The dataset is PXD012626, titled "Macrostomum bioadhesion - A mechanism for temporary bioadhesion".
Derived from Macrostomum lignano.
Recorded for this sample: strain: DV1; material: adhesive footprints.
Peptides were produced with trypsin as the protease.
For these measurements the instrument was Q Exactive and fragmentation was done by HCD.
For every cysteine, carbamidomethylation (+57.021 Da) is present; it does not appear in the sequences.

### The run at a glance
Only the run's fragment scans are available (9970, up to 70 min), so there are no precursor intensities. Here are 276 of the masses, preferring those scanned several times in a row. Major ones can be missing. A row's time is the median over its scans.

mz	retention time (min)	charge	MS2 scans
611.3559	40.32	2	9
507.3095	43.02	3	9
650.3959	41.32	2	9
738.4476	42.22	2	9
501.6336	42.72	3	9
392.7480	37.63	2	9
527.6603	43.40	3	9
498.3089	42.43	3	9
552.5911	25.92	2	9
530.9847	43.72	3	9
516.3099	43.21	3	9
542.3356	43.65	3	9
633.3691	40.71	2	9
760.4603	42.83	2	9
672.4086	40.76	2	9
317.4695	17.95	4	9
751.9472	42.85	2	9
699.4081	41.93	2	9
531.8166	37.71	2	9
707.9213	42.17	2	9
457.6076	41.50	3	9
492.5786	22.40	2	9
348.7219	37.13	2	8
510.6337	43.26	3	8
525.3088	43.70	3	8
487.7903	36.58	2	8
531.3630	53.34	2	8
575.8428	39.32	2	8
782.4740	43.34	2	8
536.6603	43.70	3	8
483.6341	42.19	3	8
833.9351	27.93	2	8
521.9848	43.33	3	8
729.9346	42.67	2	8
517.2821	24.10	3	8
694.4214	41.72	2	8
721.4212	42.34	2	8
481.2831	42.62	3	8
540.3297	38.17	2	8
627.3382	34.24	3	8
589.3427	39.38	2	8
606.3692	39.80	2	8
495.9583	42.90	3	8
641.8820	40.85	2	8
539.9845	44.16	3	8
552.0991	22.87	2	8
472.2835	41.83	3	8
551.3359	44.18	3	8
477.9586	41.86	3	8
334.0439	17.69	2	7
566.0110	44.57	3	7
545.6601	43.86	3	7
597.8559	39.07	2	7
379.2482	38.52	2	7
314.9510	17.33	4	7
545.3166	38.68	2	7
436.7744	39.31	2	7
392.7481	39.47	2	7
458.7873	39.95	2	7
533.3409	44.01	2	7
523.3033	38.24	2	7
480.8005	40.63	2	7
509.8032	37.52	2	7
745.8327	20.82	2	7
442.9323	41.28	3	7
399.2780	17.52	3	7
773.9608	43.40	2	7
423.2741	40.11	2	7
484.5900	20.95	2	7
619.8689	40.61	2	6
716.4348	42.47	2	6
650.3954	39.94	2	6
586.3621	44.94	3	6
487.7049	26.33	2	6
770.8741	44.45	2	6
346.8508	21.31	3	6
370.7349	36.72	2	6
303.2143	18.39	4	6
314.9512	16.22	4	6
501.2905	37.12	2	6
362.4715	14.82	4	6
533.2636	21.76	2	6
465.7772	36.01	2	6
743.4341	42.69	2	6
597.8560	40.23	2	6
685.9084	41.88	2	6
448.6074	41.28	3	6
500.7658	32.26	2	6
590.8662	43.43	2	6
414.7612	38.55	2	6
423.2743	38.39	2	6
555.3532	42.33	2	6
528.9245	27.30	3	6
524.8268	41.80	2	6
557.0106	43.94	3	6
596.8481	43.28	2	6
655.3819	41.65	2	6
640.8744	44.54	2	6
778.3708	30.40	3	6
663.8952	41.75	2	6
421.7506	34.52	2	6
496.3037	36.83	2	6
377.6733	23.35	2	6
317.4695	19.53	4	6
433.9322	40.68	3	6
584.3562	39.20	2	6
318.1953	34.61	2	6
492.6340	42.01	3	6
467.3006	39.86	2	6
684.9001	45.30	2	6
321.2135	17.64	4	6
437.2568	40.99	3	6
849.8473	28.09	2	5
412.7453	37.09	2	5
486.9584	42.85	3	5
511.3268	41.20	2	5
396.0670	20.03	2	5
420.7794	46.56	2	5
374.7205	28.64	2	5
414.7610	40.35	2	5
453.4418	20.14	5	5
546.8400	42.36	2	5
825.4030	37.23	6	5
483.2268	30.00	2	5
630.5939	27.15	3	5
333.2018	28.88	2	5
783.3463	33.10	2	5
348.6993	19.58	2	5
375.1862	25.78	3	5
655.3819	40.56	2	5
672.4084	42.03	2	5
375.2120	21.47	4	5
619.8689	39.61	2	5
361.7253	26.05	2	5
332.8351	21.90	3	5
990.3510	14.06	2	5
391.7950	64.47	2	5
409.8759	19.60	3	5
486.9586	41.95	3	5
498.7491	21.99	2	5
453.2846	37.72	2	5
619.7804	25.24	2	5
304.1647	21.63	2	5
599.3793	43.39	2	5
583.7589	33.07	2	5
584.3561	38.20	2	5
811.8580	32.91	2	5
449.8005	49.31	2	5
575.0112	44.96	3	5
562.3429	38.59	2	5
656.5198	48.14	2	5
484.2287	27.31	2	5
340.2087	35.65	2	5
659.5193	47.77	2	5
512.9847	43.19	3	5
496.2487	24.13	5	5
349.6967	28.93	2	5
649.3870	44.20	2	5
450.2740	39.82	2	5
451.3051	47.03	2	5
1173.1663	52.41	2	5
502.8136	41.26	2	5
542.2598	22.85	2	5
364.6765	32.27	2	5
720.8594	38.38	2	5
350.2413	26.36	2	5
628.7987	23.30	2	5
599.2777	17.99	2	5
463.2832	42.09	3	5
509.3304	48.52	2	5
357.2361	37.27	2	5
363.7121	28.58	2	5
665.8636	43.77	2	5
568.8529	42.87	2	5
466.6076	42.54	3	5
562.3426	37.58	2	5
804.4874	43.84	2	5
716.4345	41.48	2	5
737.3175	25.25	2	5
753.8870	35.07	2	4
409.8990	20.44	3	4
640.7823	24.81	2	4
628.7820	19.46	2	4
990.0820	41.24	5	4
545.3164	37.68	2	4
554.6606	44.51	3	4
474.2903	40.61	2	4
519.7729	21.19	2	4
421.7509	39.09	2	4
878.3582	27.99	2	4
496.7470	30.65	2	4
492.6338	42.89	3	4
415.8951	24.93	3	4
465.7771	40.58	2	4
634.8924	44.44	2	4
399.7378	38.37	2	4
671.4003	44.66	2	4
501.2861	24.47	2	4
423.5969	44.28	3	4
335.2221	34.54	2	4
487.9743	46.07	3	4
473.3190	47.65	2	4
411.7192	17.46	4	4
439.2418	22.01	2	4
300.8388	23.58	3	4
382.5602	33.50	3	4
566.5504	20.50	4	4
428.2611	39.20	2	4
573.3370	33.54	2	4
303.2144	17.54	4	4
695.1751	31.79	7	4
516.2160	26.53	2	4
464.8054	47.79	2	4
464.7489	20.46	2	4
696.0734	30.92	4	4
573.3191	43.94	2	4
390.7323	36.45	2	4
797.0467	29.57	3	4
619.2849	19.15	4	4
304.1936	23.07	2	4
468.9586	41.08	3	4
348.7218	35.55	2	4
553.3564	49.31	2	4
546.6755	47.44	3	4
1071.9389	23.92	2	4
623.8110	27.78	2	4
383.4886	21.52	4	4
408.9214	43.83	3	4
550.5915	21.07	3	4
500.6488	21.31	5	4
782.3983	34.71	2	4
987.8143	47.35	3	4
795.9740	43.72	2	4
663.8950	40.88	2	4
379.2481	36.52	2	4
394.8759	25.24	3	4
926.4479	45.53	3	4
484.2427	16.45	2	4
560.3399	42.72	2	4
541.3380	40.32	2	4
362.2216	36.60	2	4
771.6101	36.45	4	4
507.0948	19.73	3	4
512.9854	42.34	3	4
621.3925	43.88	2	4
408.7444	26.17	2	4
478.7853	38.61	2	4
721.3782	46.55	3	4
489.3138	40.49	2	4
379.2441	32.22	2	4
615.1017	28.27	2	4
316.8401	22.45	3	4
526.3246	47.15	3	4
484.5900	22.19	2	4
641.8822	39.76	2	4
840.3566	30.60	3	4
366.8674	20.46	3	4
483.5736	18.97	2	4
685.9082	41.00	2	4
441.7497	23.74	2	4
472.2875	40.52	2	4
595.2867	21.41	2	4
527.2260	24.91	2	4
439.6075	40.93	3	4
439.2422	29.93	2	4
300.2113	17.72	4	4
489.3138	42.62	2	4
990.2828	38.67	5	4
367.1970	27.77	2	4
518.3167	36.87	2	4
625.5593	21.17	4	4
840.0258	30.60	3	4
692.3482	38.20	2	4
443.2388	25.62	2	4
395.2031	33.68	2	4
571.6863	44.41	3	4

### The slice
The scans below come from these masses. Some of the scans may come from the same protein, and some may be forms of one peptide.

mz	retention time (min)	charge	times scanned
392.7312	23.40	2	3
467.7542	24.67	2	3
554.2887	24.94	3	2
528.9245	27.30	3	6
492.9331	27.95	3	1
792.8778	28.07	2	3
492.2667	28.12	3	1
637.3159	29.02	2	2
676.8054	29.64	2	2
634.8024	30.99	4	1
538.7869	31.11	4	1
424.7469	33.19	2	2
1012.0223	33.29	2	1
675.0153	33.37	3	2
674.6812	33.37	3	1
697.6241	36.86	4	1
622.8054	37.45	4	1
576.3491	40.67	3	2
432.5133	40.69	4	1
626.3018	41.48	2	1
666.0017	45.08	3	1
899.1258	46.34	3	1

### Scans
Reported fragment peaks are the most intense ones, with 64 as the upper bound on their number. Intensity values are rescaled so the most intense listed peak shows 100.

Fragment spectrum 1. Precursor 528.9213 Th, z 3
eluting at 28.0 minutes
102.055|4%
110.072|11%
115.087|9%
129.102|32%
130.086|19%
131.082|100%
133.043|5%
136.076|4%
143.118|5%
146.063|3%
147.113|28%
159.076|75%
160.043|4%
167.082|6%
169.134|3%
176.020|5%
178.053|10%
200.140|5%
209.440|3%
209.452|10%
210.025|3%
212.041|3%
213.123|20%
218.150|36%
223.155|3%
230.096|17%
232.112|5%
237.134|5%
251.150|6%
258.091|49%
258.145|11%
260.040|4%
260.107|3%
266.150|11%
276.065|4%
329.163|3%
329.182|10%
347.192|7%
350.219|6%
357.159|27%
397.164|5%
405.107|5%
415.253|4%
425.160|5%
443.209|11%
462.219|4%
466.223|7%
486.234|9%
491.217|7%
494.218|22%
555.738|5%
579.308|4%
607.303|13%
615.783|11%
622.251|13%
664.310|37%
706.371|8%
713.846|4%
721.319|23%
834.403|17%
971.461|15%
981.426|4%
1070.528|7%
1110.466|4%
Call: SAVPCVHIVCDEAK, probability 0.99
Peak identities: 102.055 -> E immonium; 110.072 -> H immonium; 129.102 -> y_1-H2O; 130.086 -> y_1-NH3; 131.082 -> a_2; 133.043 -> C(cam) immonium; 147.113 -> y_1; 159.076 -> b_2; 200.140 -> y_2-H2O; 218.150 -> y_2; 223.155 -> int(HI-CO); 230.096 -> int(PC-CO); 232.112 -> int(CV-CO); 237.134 -> int(VH); 251.150 -> int(HI); 258.091 -> int(PC); 258.145 -> b_3; 260.107 -> int(CV); 276.065 -> int(CD); 329.182 -> y_3-H2O; 347.192 -> y_3; 350.219 -> int(VHI); 357.159 -> int(VPC); 397.164 -> int(CVH); 405.107 -> int(CDE); 443.209 -> y_11^3+; 462.219 -> y_4; 486.234 -> y_8^2+; 494.218 -> int(PCVH); 607.303 -> int(PCVHI); 615.783 -> y_10^2+; 622.251 -> y_5; 664.310 -> y_11^2+; 706.371 -> int(PCVHIV); 713.846 -> y_12^2+; 721.319 -> y_6; 834.403 -> y_7; 971.461 -> y_8; 1070.528 -> y_9

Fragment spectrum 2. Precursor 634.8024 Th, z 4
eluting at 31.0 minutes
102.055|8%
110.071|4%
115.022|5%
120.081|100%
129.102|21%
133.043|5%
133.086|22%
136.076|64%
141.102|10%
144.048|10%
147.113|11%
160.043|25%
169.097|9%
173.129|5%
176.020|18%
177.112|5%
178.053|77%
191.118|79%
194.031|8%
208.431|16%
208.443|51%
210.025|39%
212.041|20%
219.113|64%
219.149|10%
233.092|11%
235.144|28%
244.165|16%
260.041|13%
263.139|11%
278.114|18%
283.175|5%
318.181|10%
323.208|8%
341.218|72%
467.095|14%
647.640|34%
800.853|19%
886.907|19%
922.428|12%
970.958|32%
Call: AFVYNPAYENARGPHCEFAPPK selected as M+1, probability 0.90
Peak identities: 102.055 -> E immonium; 110.071 -> H immonium; 120.081 -> F immonium; 129.102 -> y_1-H2O; 133.043 -> C(cam) immonium; 136.076 -> Y immonium; 141.102 -> int(PA-CO); 147.113 -> y_1; 169.097 -> int(PA); 191.118 -> a_2; 219.113 -> b_2; 235.144 -> int(VY-CO); 244.165 -> y_2; 263.139 -> int(VY); 278.114 -> int(YN); 318.181 -> b_3; 323.208 -> y_3-H2O; 341.218 -> y_3; 647.640 -> y_17^3+; 886.907 -> y_15^2+; 922.428 -> y_16^2+; 970.958 -> y_17^2+

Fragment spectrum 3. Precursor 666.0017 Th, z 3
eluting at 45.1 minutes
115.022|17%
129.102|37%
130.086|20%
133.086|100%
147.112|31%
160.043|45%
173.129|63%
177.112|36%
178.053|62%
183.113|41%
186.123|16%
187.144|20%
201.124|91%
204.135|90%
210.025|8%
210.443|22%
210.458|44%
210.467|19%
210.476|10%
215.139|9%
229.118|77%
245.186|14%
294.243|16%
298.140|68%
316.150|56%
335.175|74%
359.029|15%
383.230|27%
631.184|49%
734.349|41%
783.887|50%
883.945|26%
Call: LDSIVSSVVREVCTDMGK selected as M+1, probability 0.90
Peak identities: 129.102 -> y_1-H2O; 130.086 -> y_1-NH3; 147.112 -> y_1; 186.123 -> y_2-H2O; 201.124 -> a_2; 204.135 -> y_2; 229.118 -> b_2; 298.140 -> b_3-H2O; 316.150 -> b_3; 335.175 -> y_3; 734.349 -> y_13^2+; 783.887 -> y_14^2+; 883.945 -> y_16^2+

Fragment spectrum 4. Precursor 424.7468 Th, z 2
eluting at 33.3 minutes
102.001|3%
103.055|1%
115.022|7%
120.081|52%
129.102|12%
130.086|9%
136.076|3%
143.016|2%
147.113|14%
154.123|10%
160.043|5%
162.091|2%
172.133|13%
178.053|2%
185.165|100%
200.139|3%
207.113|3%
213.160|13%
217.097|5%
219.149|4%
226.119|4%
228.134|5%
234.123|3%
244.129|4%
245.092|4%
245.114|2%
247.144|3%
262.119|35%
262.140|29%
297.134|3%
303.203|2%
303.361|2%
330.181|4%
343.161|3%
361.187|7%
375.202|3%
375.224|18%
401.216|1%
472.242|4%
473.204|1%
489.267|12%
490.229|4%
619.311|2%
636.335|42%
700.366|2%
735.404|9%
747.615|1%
Call: LVFNLDK, probability 0.98
Peak identities: 120.081 -> F immonium; 129.102 -> y_1-H2O; 130.086 -> y_1-NH3; 147.113 -> y_1; 185.165 -> a_2; 200.139 -> int(NL-CO); 213.160 -> b_2; 219.149 -> int(VF-CO); 228.134 -> int(NL); 234.123 -> int(FN-CO); 244.129 -> y_2-H2O; 245.114 -> y_2-NH3; 247.144 -> int(VF); 262.119 -> int(FN); 262.140 -> y_2; 343.161 -> int(NLD); 361.187 -> int(VFN); 375.202 -> int(FNL); 375.224 -> y_3; 472.242 -> y_4-NH3; 489.267 -> y_4; 490.229 -> int(FNLD); 619.311 -> y_5-NH3; 636.335 -> y_5; 735.404 -> y_6

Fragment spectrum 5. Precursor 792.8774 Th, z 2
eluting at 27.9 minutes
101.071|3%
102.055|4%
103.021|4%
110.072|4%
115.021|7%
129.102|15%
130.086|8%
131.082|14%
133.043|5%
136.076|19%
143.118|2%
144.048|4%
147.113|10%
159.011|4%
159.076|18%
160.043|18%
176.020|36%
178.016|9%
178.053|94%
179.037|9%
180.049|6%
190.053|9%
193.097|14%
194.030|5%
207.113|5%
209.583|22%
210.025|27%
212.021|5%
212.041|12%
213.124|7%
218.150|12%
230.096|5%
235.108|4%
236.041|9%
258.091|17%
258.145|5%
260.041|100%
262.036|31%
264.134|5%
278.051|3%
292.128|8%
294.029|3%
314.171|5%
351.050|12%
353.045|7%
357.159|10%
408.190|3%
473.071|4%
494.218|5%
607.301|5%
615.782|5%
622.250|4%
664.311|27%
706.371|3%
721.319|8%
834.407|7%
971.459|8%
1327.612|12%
Same neutral mass as scan 1, in a different charge state and at about the same time. Recurring here: that scan's y_1, y_2, y_5, y_6, y_7, y_8, y_10^2+ and y_11^2+.
Call: SAVPCVHIVCDEAK, probability 0.99
Peak identities: 102.055 -> E immonium; 110.072 -> H immonium; 129.102 -> y_1-H2O; 130.086 -> y_1-NH3; 131.082 -> a_2; 133.043 -> C(cam) immonium; 147.113 -> y_1; 159.076 -> b_2; 218.150 -> y_2; 258.145 -> b_3; 615.782 -> y_10^2+; 622.250 -> y_5; 664.311 -> y_11^2+; 721.319 -> y_6; 834.407 -> y_7; 971.459 -> y_8; 1327.612 -> y_11

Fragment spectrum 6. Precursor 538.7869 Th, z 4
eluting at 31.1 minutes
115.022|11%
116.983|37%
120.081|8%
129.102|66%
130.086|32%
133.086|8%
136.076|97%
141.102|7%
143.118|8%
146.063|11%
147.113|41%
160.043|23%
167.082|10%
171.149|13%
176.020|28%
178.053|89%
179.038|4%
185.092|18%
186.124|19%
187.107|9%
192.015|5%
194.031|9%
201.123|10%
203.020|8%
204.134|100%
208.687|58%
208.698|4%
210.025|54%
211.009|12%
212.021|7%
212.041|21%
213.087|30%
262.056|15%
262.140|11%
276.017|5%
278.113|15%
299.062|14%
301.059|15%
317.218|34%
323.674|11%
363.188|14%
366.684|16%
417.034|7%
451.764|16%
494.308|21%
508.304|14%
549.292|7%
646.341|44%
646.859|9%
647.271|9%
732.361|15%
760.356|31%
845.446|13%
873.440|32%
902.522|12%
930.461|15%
Call: KGARFVSVGIYNPDPSVTDK selected as M+2, probability 0.90
Peak identities: 120.081 -> b_3-H2O^2+; 129.102 -> y_1-H2O; 130.086 -> y_1-NH3; 136.076 -> Y immonium; 147.113 -> y_1; 186.124 -> b_2; 262.140 -> y_2; 323.674 -> y_6^2+; 363.188 -> y_3; 451.764 -> b_9^2+; 508.304 -> b_10^2+; 549.292 -> y_5; 646.341 -> y_6; 646.859 -> b_12^2+; 902.522 -> b_9

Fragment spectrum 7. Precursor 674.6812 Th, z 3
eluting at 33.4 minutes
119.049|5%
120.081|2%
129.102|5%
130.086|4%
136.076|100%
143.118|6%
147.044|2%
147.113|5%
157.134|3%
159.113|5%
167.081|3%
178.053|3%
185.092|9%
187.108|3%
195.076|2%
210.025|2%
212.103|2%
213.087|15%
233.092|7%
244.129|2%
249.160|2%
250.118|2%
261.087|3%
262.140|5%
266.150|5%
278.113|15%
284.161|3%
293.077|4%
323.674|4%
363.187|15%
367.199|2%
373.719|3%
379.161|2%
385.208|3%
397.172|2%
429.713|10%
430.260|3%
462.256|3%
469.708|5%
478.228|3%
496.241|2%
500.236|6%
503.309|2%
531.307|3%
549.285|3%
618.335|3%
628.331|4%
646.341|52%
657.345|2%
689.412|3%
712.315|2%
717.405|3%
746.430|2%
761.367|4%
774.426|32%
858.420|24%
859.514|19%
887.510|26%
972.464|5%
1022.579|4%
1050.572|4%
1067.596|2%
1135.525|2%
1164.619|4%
Call: GARFVSVGIYNPDPSVTDK, probability 0.99
Peak identities: 120.081 -> F immonium; 129.102 -> y_1-H2O; 130.086 -> y_1-NH3; 136.076 -> Y immonium; 147.113 -> y_1; 159.113 -> int(VS-CO); 167.081 -> int(PS-H2O); 185.092 -> int(PS); 187.108 -> int(VS); 212.103 -> int(NP); 213.087 -> int(PD); 244.129 -> y_2-H2O; 250.118 -> int(YN-CO); 262.140 -> y_2; 266.150 -> int(PSV-H2O); 278.113 -> int(YN); 284.161 -> int(PSV); 323.674 -> y_6^2+; 363.187 -> y_3; 385.208 -> int(PSVT); 397.172 -> int(PDPS); 429.713 -> y_8^2+; 462.256 -> y_4; 496.241 -> int(PDPSV); 500.236 -> int(PSVTD); 503.309 -> a_5; 531.307 -> b_5; 549.285 -> y_5; 618.335 -> b_6; 628.331 -> y_6-H2O; 646.341 -> y_6; 689.412 -> a_7; 717.405 -> b_7; 746.430 -> a_8; 761.367 -> y_7; 774.426 -> b_8; 858.420 -> y_8; 859.514 -> a_9; 887.510 -> b_9; 972.464 -> y_9; 1022.579 -> a_10; 1050.572 -> b_10; 1135.525 -> y_10; 1164.619 -> b_11

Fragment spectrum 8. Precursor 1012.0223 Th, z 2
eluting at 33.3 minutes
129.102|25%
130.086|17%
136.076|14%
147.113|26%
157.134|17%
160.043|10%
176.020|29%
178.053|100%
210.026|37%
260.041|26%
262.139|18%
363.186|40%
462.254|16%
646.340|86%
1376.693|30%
Call: GARFVSVGIYNPDPSVTDK selected as M+1, probability 0.90
Peak identities: 129.102 -> y_1-H2O; 130.086 -> y_1-NH3; 136.076 -> Y immonium; 147.113 -> y_1; 262.139 -> y_2; 363.186 -> y_3; 462.254 -> y_4; 646.340 -> y_6; 1376.693 -> b_13

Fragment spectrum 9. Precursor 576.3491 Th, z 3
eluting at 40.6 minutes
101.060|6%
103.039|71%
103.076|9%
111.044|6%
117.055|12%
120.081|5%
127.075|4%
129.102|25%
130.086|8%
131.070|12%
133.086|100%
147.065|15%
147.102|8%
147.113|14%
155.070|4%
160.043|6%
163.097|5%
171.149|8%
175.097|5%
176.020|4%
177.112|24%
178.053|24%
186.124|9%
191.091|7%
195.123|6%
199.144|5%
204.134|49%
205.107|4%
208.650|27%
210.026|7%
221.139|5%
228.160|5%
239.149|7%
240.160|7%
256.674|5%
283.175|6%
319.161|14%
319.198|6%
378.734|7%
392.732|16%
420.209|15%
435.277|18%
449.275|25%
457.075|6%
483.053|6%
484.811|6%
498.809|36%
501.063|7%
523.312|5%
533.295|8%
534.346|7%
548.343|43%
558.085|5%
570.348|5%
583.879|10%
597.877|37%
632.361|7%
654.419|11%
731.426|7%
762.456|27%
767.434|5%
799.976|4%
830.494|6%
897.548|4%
Call: RRAGVPFIVVVITDGK, probability 0.99
Peak identities: 120.081 -> F immonium; 129.102 -> y_1-H2O; 130.086 -> y_1-NH3; 147.113 -> y_1; 171.149 -> int(VV-CO); 186.124 -> y_2-H2O; 199.144 -> int(VV); 204.134 -> y_2; 221.139 -> b_4^2+; 319.161 -> y_3; 319.198 -> b_6^2+; 392.732 -> b_7^2+; 420.209 -> y_4; 449.275 -> b_8^2+; 498.809 -> b_9^2+; 523.312 -> b_5-NH3; 533.295 -> y_5; 548.343 -> b_10^2+; 570.348 -> prec-H2O^3+; 597.877 -> b_11^2+; 632.361 -> y_6; 654.419 -> b_12^2+; 731.426 -> y_7; 762.456 -> b_14^2+; 767.434 -> b_7-NH3; 830.494 -> y_8; 897.548 -> b_8

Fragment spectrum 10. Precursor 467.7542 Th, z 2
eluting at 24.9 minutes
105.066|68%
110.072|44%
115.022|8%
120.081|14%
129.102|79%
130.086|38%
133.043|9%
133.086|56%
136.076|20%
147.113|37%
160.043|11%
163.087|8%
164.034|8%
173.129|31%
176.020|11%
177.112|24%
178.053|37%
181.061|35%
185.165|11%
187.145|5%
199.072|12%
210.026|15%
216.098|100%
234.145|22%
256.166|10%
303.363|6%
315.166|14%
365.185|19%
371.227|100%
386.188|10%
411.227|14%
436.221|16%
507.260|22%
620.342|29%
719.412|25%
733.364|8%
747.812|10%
Call: SQVLAAMSK, probability 0.99
Peak identities: 129.102 -> y_1-H2O; 130.086 -> y_1-NH3; 147.113 -> y_1; 199.072 -> b_2-NH3; 216.098 -> b_2; 234.145 -> y_2; 256.166 -> int(LAA); 315.166 -> b_3; 365.185 -> y_3; 411.227 -> b_4-NH3; 436.221 -> y_4; 507.260 -> y_5; 620.342 -> y_6; 719.412 -> y_7

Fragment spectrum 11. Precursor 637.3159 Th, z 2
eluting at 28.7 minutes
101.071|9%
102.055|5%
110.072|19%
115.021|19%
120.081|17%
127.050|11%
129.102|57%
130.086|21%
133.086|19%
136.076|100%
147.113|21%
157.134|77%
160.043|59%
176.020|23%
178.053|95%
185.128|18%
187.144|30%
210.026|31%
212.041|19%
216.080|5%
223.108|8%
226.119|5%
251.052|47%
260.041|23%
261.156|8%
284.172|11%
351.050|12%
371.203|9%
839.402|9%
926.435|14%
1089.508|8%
Call: AIYSSFYASHK, probability 0.99
Peak identities: 110.072 -> H immonium; 120.081 -> F immonium; 129.102 -> y_1-H2O; 130.086 -> y_1-NH3; 136.076 -> Y immonium; 147.113 -> y_1; 157.134 -> a_2; 185.128 -> b_2; 284.172 -> y_2; 371.203 -> y_3; 839.402 -> y_7; 926.435 -> y_8; 1089.508 -> y_9

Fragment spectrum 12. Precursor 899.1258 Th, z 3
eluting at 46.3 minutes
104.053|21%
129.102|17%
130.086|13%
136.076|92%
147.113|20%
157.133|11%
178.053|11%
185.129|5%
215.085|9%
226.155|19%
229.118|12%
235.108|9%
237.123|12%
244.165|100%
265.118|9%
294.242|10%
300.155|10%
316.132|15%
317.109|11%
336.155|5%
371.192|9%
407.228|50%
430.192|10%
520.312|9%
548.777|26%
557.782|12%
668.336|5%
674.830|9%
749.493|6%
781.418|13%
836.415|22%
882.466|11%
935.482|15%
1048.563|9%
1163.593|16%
Call: LPRDEGITMTYAAIDLVNSDIYPK, probability 0.99
Peak identities: 104.053 -> M immonium; 129.102 -> y_1-H2O; 130.086 -> y_1-NH3; 136.076 -> Y immonium; 147.113 -> y_1; 157.133 -> int(AI-CO); 185.129 -> int(AI); 226.155 -> y_2-H2O; 229.118 -> int(ID); 235.108 -> int(YA); 237.123 -> int(TY-CO); 244.165 -> y_2; 265.118 -> int(TY); 300.155 -> int(EGI); 317.109 -> int(NSD); 336.155 -> int(TYA); 371.192 -> int(AAID); 407.228 -> y_3; 430.192 -> int(NSDI); 520.312 -> y_4; 548.777 -> b_10-H2O^2+; 557.782 -> b_10^2+; 668.336 -> b_6; 674.830 -> b_12^2+; 781.418 -> b_7; 836.415 -> y_7; 882.466 -> b_8; 935.482 -> y_8; 1048.563 -> y_9; 1163.593 -> y_10

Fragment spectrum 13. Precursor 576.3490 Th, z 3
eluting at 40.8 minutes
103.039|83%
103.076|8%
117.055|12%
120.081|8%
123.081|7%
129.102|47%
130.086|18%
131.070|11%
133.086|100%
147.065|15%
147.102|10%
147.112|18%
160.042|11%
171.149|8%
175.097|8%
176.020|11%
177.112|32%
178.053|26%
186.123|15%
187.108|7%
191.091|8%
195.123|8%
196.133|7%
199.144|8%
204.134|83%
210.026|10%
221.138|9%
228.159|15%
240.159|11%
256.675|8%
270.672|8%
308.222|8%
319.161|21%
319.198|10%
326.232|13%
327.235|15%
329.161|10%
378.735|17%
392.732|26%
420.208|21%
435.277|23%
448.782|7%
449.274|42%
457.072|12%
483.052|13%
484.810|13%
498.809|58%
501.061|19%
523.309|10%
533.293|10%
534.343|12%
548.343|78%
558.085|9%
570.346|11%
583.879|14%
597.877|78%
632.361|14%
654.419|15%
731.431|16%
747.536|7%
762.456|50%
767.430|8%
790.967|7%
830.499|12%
Same precursor as scan 9 and at about the same time. The peaks in common include that scan's y_1, y_2, y_3, y_4, y_5, y_6, y_7 and y_8.
Call: RRAGVPFIVVVITDGK, probability 0.99
Peak identities: 120.081 -> F immonium; 129.102 -> y_1-H2O; 130.086 -> y_1-NH3; 147.112 -> y_1; 171.149 -> int(VV-CO); 186.123 -> y_2-H2O; 187.108 -> y_2-NH3; 199.144 -> int(VV); 204.134 -> y_2; 221.138 -> b_4^2+; 270.672 -> b_5^2+; 319.161 -> y_3; 319.198 -> b_6^2+; 392.732 -> b_7^2+; 420.208 -> y_4; 449.274 -> b_8^2+; 498.809 -> b_9^2+; 523.309 -> b_5-NH3; 533.293 -> y_5; 548.343 -> b_10^2+; 570.346 -> prec-H2O^3+; 597.877 -> b_11^2+; 632.361 -> y_6; 654.419 -> b_12^2+; 731.431 -> y_7; 762.456 -> b_14^2+; 767.430 -> b_7-NH3; 790.967 -> b_15^2+; 830.499 -> y_8

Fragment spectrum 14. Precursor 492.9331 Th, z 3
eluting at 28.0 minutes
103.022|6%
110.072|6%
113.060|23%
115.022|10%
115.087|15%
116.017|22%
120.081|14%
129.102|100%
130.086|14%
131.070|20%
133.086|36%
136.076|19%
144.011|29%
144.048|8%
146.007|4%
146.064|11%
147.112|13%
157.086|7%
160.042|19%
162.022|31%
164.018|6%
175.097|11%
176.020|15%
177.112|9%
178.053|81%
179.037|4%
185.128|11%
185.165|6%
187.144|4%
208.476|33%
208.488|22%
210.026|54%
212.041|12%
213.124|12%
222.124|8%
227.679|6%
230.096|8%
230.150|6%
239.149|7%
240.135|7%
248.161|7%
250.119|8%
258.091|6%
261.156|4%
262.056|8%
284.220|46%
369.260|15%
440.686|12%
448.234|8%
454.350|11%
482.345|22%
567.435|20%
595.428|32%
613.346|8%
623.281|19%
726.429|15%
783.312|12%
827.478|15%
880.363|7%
Call: LVRLIPCGGCTTK selected as M+2, probability 0.99
Peak identities: 129.102 -> y_1-H2O; 130.086 -> y_1-NH3; 147.112 -> y_1; 185.165 -> a_2; 230.150 -> y_2-H2O; 248.161 -> y_2; 369.260 -> b_3; 440.686 -> y_8^2+; 454.350 -> a_4; 482.345 -> b_4; 567.435 -> a_5; 595.428 -> b_5; 623.281 -> y_6; 783.312 -> y_7; 880.363 -> y_8

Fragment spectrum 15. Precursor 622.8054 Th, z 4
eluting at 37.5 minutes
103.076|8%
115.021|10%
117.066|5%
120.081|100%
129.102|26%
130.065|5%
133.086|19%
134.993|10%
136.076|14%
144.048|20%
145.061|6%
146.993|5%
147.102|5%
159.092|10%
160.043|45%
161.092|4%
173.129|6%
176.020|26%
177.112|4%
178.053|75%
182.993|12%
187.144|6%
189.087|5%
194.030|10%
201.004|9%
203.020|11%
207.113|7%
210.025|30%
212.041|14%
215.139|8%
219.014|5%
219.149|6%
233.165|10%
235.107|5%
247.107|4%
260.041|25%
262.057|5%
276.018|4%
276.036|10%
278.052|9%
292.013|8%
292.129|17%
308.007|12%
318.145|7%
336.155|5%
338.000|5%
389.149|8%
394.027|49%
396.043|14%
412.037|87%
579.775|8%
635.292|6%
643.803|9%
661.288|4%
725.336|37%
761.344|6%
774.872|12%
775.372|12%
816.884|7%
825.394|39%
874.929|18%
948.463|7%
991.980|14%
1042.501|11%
Call: SGFITSFVTVYQGEESRRCHK, probability 0.99
Peak identities: 117.066 -> a_2; 120.081 -> F immonium; 129.102 -> y_1-H2O; 136.076 -> Y immonium; 145.061 -> b_2; 292.129 -> b_3; 318.145 -> int(TSF-H2O); 336.155 -> int(TSF); 579.775 -> y_9^2+; 635.292 -> y_10-NH3^2+; 643.803 -> y_10^2+; 725.336 -> y_11^2+; 774.872 -> y_12^2+; 775.372 -> y_12^2+ isotope; 816.884 -> y_13-NH3^2+; 825.394 -> y_13^2+; 874.929 -> y_14^2+; 948.463 -> y_15^2+; 991.980 -> y_16^2+; 1042.501 -> y_17^2+

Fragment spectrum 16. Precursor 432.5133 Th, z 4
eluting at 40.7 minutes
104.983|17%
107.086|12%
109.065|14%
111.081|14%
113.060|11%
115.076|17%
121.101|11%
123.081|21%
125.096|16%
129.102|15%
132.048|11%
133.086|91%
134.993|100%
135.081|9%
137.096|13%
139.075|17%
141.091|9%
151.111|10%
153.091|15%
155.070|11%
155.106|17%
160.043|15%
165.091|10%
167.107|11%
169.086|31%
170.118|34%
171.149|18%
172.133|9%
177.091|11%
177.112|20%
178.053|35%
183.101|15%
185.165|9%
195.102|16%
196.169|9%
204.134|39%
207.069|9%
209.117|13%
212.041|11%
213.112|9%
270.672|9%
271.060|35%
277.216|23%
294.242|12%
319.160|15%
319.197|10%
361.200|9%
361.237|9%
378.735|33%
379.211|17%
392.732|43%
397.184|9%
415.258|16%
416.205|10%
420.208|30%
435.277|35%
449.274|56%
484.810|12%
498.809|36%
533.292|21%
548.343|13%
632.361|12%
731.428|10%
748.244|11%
Same neutral mass as scan 13, at another charge and at about the same time. Shared peaks include scan 13's b_9^2+, b_10^2+, y_2, y_3, y_4, y_5, y_6 and y_7.
Call: RRAGVPFIVVVITDGK, probability 0.99
Peak identities: 129.102 -> y_1-H2O; 204.134 -> y_2; 270.672 -> b_5^2+; 319.160 -> y_3; 319.197 -> b_6^2+; 392.732 -> b_7^2+; 420.208 -> y_4; 449.274 -> b_8^2+; 498.809 -> b_9^2+; 533.292 -> y_5; 548.343 -> b_10^2+; 632.361 -> y_6; 731.428 -> y_7

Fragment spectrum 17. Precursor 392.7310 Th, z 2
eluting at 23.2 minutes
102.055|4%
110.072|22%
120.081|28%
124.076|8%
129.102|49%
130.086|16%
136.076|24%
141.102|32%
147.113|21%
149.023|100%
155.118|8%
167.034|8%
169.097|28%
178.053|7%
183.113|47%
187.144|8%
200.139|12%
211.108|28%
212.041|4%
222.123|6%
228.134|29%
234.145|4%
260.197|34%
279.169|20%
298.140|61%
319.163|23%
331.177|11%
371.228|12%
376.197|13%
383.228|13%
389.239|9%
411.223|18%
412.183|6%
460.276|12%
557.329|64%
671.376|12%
Call: INPAELK, probability 0.99
Peak identities: 102.055 -> E immonium; 129.102 -> y_1-H2O; 130.086 -> y_1-NH3; 147.113 -> y_1; 200.139 -> a_2; 211.108 -> b_2-NH3; 228.134 -> b_2; 260.197 -> y_2; 279.169 -> y_5^2+; 298.140 -> int(PAE); 371.228 -> y_3-H2O; 389.239 -> y_3; 411.223 -> int(PAEL); 412.183 -> int(NPAE); 460.276 -> y_4; 557.329 -> y_5; 671.376 -> y_6

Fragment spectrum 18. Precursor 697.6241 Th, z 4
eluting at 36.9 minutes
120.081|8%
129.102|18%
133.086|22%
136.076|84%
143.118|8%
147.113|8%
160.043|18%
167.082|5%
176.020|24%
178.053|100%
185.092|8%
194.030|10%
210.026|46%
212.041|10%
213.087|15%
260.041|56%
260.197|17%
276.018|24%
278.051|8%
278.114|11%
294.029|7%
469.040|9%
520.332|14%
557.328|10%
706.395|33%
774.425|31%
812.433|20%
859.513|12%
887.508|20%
Against scan 7, the neutral mass is about 765.45 Da heavier. Recurring here: scan 7's b_8, b_9 and y_1. Moved by the same mass, divided by the ion's charge: scan 7's y_6^2+ to 706.395 (y_13^2+ here), y_8^2+ to 812.433 (y_15^2+ here).
Call: GARFVSVGIYNPDPSVTDKINPAELK, probability 0.90
Peak identities: 120.081 -> F immonium; 129.102 -> y_1-H2O; 136.076 -> Y immonium; 147.113 -> y_1; 260.197 -> y_2; 557.328 -> y_5; 706.395 -> y_13^2+; 774.425 -> b_8; 812.433 -> y_15^2+; 859.513 -> a_9; 887.508 -> b_9

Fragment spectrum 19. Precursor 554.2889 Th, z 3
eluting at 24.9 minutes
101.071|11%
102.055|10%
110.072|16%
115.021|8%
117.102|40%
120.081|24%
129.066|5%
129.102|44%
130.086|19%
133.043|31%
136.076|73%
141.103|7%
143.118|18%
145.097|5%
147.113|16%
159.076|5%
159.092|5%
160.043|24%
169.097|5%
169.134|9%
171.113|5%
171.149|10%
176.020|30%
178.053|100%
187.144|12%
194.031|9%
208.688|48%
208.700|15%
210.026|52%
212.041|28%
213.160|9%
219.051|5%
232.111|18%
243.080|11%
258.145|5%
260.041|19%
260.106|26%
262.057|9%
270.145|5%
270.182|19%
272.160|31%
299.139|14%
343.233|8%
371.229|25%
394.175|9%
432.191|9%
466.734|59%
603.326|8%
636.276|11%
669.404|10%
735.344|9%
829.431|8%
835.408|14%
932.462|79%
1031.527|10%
Call: VCTGLVVPPSRTCSK, probability 0.90
Peak identities: 129.102 -> y_1-H2O; 130.086 -> y_1-NH3; 133.043 -> C(cam) immonium; 147.113 -> y_1; 232.111 -> a_2; 260.106 -> b_2; 270.182 -> int(GLV); 371.229 -> int(TGLV); 394.175 -> y_3; 432.191 -> int(CTGL); 466.734 -> y_8^2+; 835.408 -> y_7; 932.462 -> y_8; 1031.527 -> y_9
Likely interfering peptide: TAVRAAVCVVNQCSK (3+, m/z 554.95): 272.160 -> b_3; 636.276 -> y_5; 669.404 -> b_7; 735.344 -> y_6; 829.431 -> b_8

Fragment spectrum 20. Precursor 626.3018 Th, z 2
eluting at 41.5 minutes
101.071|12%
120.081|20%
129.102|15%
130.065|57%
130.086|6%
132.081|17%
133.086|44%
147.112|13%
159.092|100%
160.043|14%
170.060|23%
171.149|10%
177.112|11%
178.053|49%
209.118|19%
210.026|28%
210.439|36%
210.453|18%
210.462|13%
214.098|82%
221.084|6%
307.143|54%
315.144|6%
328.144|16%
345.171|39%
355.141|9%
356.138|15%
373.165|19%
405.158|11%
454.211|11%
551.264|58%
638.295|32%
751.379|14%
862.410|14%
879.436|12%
Call: WWQISPFCK, probability 0.99
Peak identities: 101.071 -> Q immonium; 120.081 -> F immonium; 129.102 -> y_1-H2O; 130.086 -> y_1-NH3; 147.112 -> y_1; 159.092 -> W immonium; 307.143 -> y_2; 315.144 -> int(WQ); 345.171 -> a_2; 373.165 -> b_2; 405.158 -> int(PFC); 454.211 -> y_3; 551.264 -> y_4; 638.295 -> y_5; 751.379 -> y_6; 862.410 -> y_7-NH3; 879.436 -> y_7

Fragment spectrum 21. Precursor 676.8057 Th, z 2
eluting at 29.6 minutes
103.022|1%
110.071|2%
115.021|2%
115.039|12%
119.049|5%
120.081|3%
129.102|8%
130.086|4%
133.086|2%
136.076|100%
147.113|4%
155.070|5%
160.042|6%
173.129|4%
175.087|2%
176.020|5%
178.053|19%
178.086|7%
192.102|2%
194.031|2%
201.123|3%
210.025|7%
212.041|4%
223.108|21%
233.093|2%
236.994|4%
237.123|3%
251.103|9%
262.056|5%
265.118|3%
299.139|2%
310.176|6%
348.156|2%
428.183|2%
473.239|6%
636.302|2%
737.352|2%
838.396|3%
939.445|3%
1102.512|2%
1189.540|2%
Call: YSYTTTYYYK, probability 0.99
Peak identities: 129.102 -> y_1-H2O; 130.086 -> y_1-NH3; 136.076 -> Y immonium; 147.113 -> y_1; 223.108 -> a_2; 233.093 -> b_2-H2O; 237.123 -> int(YT-CO); 251.103 -> b_2; 265.118 -> int(YT); 310.176 -> y_2; 428.183 -> int(TYY); 473.239 -> y_3; 636.302 -> y_4; 737.352 -> y_5; 838.396 -> y_6; 939.445 -> y_7; 1102.512 -> y_8; 1189.540 -> y_9

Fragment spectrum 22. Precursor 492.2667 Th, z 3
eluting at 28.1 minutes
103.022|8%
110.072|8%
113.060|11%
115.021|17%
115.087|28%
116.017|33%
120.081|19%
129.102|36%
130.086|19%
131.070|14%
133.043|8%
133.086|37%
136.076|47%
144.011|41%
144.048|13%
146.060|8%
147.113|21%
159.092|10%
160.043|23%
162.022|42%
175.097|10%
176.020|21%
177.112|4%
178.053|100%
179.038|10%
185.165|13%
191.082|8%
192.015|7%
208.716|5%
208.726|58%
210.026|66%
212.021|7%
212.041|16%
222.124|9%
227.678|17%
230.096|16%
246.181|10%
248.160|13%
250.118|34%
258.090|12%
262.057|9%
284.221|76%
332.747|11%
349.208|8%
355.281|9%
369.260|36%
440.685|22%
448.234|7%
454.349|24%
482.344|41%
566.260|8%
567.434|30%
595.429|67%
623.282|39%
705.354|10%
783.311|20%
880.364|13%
Call: LVRLIPCGGCTTK, probability 0.99
Peak identities: 129.102 -> y_1-H2O; 130.086 -> y_1-NH3; 133.043 -> C(cam) immonium; 147.113 -> y_1; 185.165 -> a_2; 248.160 -> y_2; 349.208 -> y_3; 369.260 -> b_3; 440.685 -> y_8^2+; 454.349 -> a_4; 482.344 -> b_4; 566.260 -> y_5; 567.434 -> a_5; 595.429 -> b_5; 623.282 -> y_6; 783.311 -> y_7; 880.364 -> y_8

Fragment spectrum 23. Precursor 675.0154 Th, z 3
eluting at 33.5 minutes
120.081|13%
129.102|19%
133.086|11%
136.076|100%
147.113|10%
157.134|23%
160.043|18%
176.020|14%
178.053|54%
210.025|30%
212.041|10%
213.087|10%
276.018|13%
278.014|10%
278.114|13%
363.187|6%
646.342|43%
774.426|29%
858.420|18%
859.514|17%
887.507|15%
Call: GARFVSVGIYNPDPSVTDK selected as M+1, probability 0.90
Peak identities: 120.081 -> F immonium; 129.102 -> y_1-H2O; 136.076 -> Y immonium; 147.113 -> y_1; 213.087 -> int(PD); 278.114 -> int(YN); 363.187 -> y_3; 646.342 -> y_6; 774.426 -> b_8; 858.420 -> y_8; 859.514 -> a_9; 887.507 -> b_9

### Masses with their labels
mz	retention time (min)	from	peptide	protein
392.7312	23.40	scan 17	INPAELK	VWFA domain-containing protein (A0A1I8JFZ9)
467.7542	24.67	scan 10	SQVLAAMSK	VWFA domain-containing protein (A0A1I8JFZ9)
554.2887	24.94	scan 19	VCTGLVVPPSRTCSK	VWFA domain-containing protein (A0A1I8JFZ9)
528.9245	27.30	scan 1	SAVPCVHIVCDEAK	a variant or close relative of VWFA domain-containing protein (A0A1I8JFZ9)
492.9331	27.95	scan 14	LVRLIPCGGCTTK selected as M+2	VWFA domain-containing protein (A0A1I8JFZ9)
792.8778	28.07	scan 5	SAVPCVHIVCDEAK	a variant or close relative of VWFA domain-containing protein (A0A1I8JFZ9)
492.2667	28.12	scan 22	LVRLIPCGGCTTK	VWFA domain-containing protein (A0A1I8JFZ9)
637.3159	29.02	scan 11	AIYSSFYASHK	VWFA domain-containing protein (A0A1I8JFZ9)
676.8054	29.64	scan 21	YSYTTTYYYK	VWFA domain-containing protein (A0A1I8JFZ9)
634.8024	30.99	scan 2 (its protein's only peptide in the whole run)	AFVYNPAYENARGPHCEFAPPK selected as M+1	carbonic anhydrase (A0A1I8HDX5) (rests on one peptide)
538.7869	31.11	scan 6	KGARFVSVGIYNPDPSVTDK selected as M+2	VWFA domain-containing protein (A0A1I8JFZ9)
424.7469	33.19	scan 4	LVFNLDK	VWFA domain-containing protein (A0A1I8JFZ9)
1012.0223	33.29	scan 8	GARFVSVGIYNPDPSVTDK selected as M+1	VWFA domain-containing protein (A0A1I8JFZ9)
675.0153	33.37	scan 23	GARFVSVGIYNPDPSVTDK selected as M+1	VWFA domain-containing protein (A0A1I8JFZ9)
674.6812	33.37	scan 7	GARFVSVGIYNPDPSVTDK	VWFA domain-containing protein (A0A1I8JFZ9)
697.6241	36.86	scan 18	GARFVSVGIYNPDPSVTDKINPAELK	VWFA domain-containing protein (A0A1I8JFZ9)
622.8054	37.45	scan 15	SGFITSFVTVYQGEESRRCHK	VWFA domain-containing protein (A0A1I8JFZ9)
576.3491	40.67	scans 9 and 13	RRAGVPFIVVVITDGK	VWFA domain-containing protein (A0A1I8JFZ9)
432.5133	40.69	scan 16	RRAGVPFIVVVITDGK	VWFA domain-containing protein (A0A1I8JFZ9)
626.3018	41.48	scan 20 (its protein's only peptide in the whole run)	WWQISPFCK	carbonic anhydrase (A0A1I8HDX5) (rests on one peptide)
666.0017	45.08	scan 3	LDSIVSSVVREVCTDMGK selected as M+1	VWFA domain-containing protein (A0A1I8JFZ9)
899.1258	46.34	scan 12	LPRDEGITMTYAAIDLVNSDIYPK	VWFA domain-containing protein (A0A1I8JFZ9)

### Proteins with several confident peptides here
- Scans 1, 3, 4, 5, 6, 7, 8, 9, 10, 11, 12, 13, 14, 15, 16, 17, 18, 19, 21, 22 and 23: 15 peptides of VWFA domain-containing protein (A0A1I8JFZ9) or of its close relatives.
- Scans 2 and 20: 2 peptides of carbonic anhydrase (A0A1I8HDX5). These scans cover residues 341-371 of its 654 residues.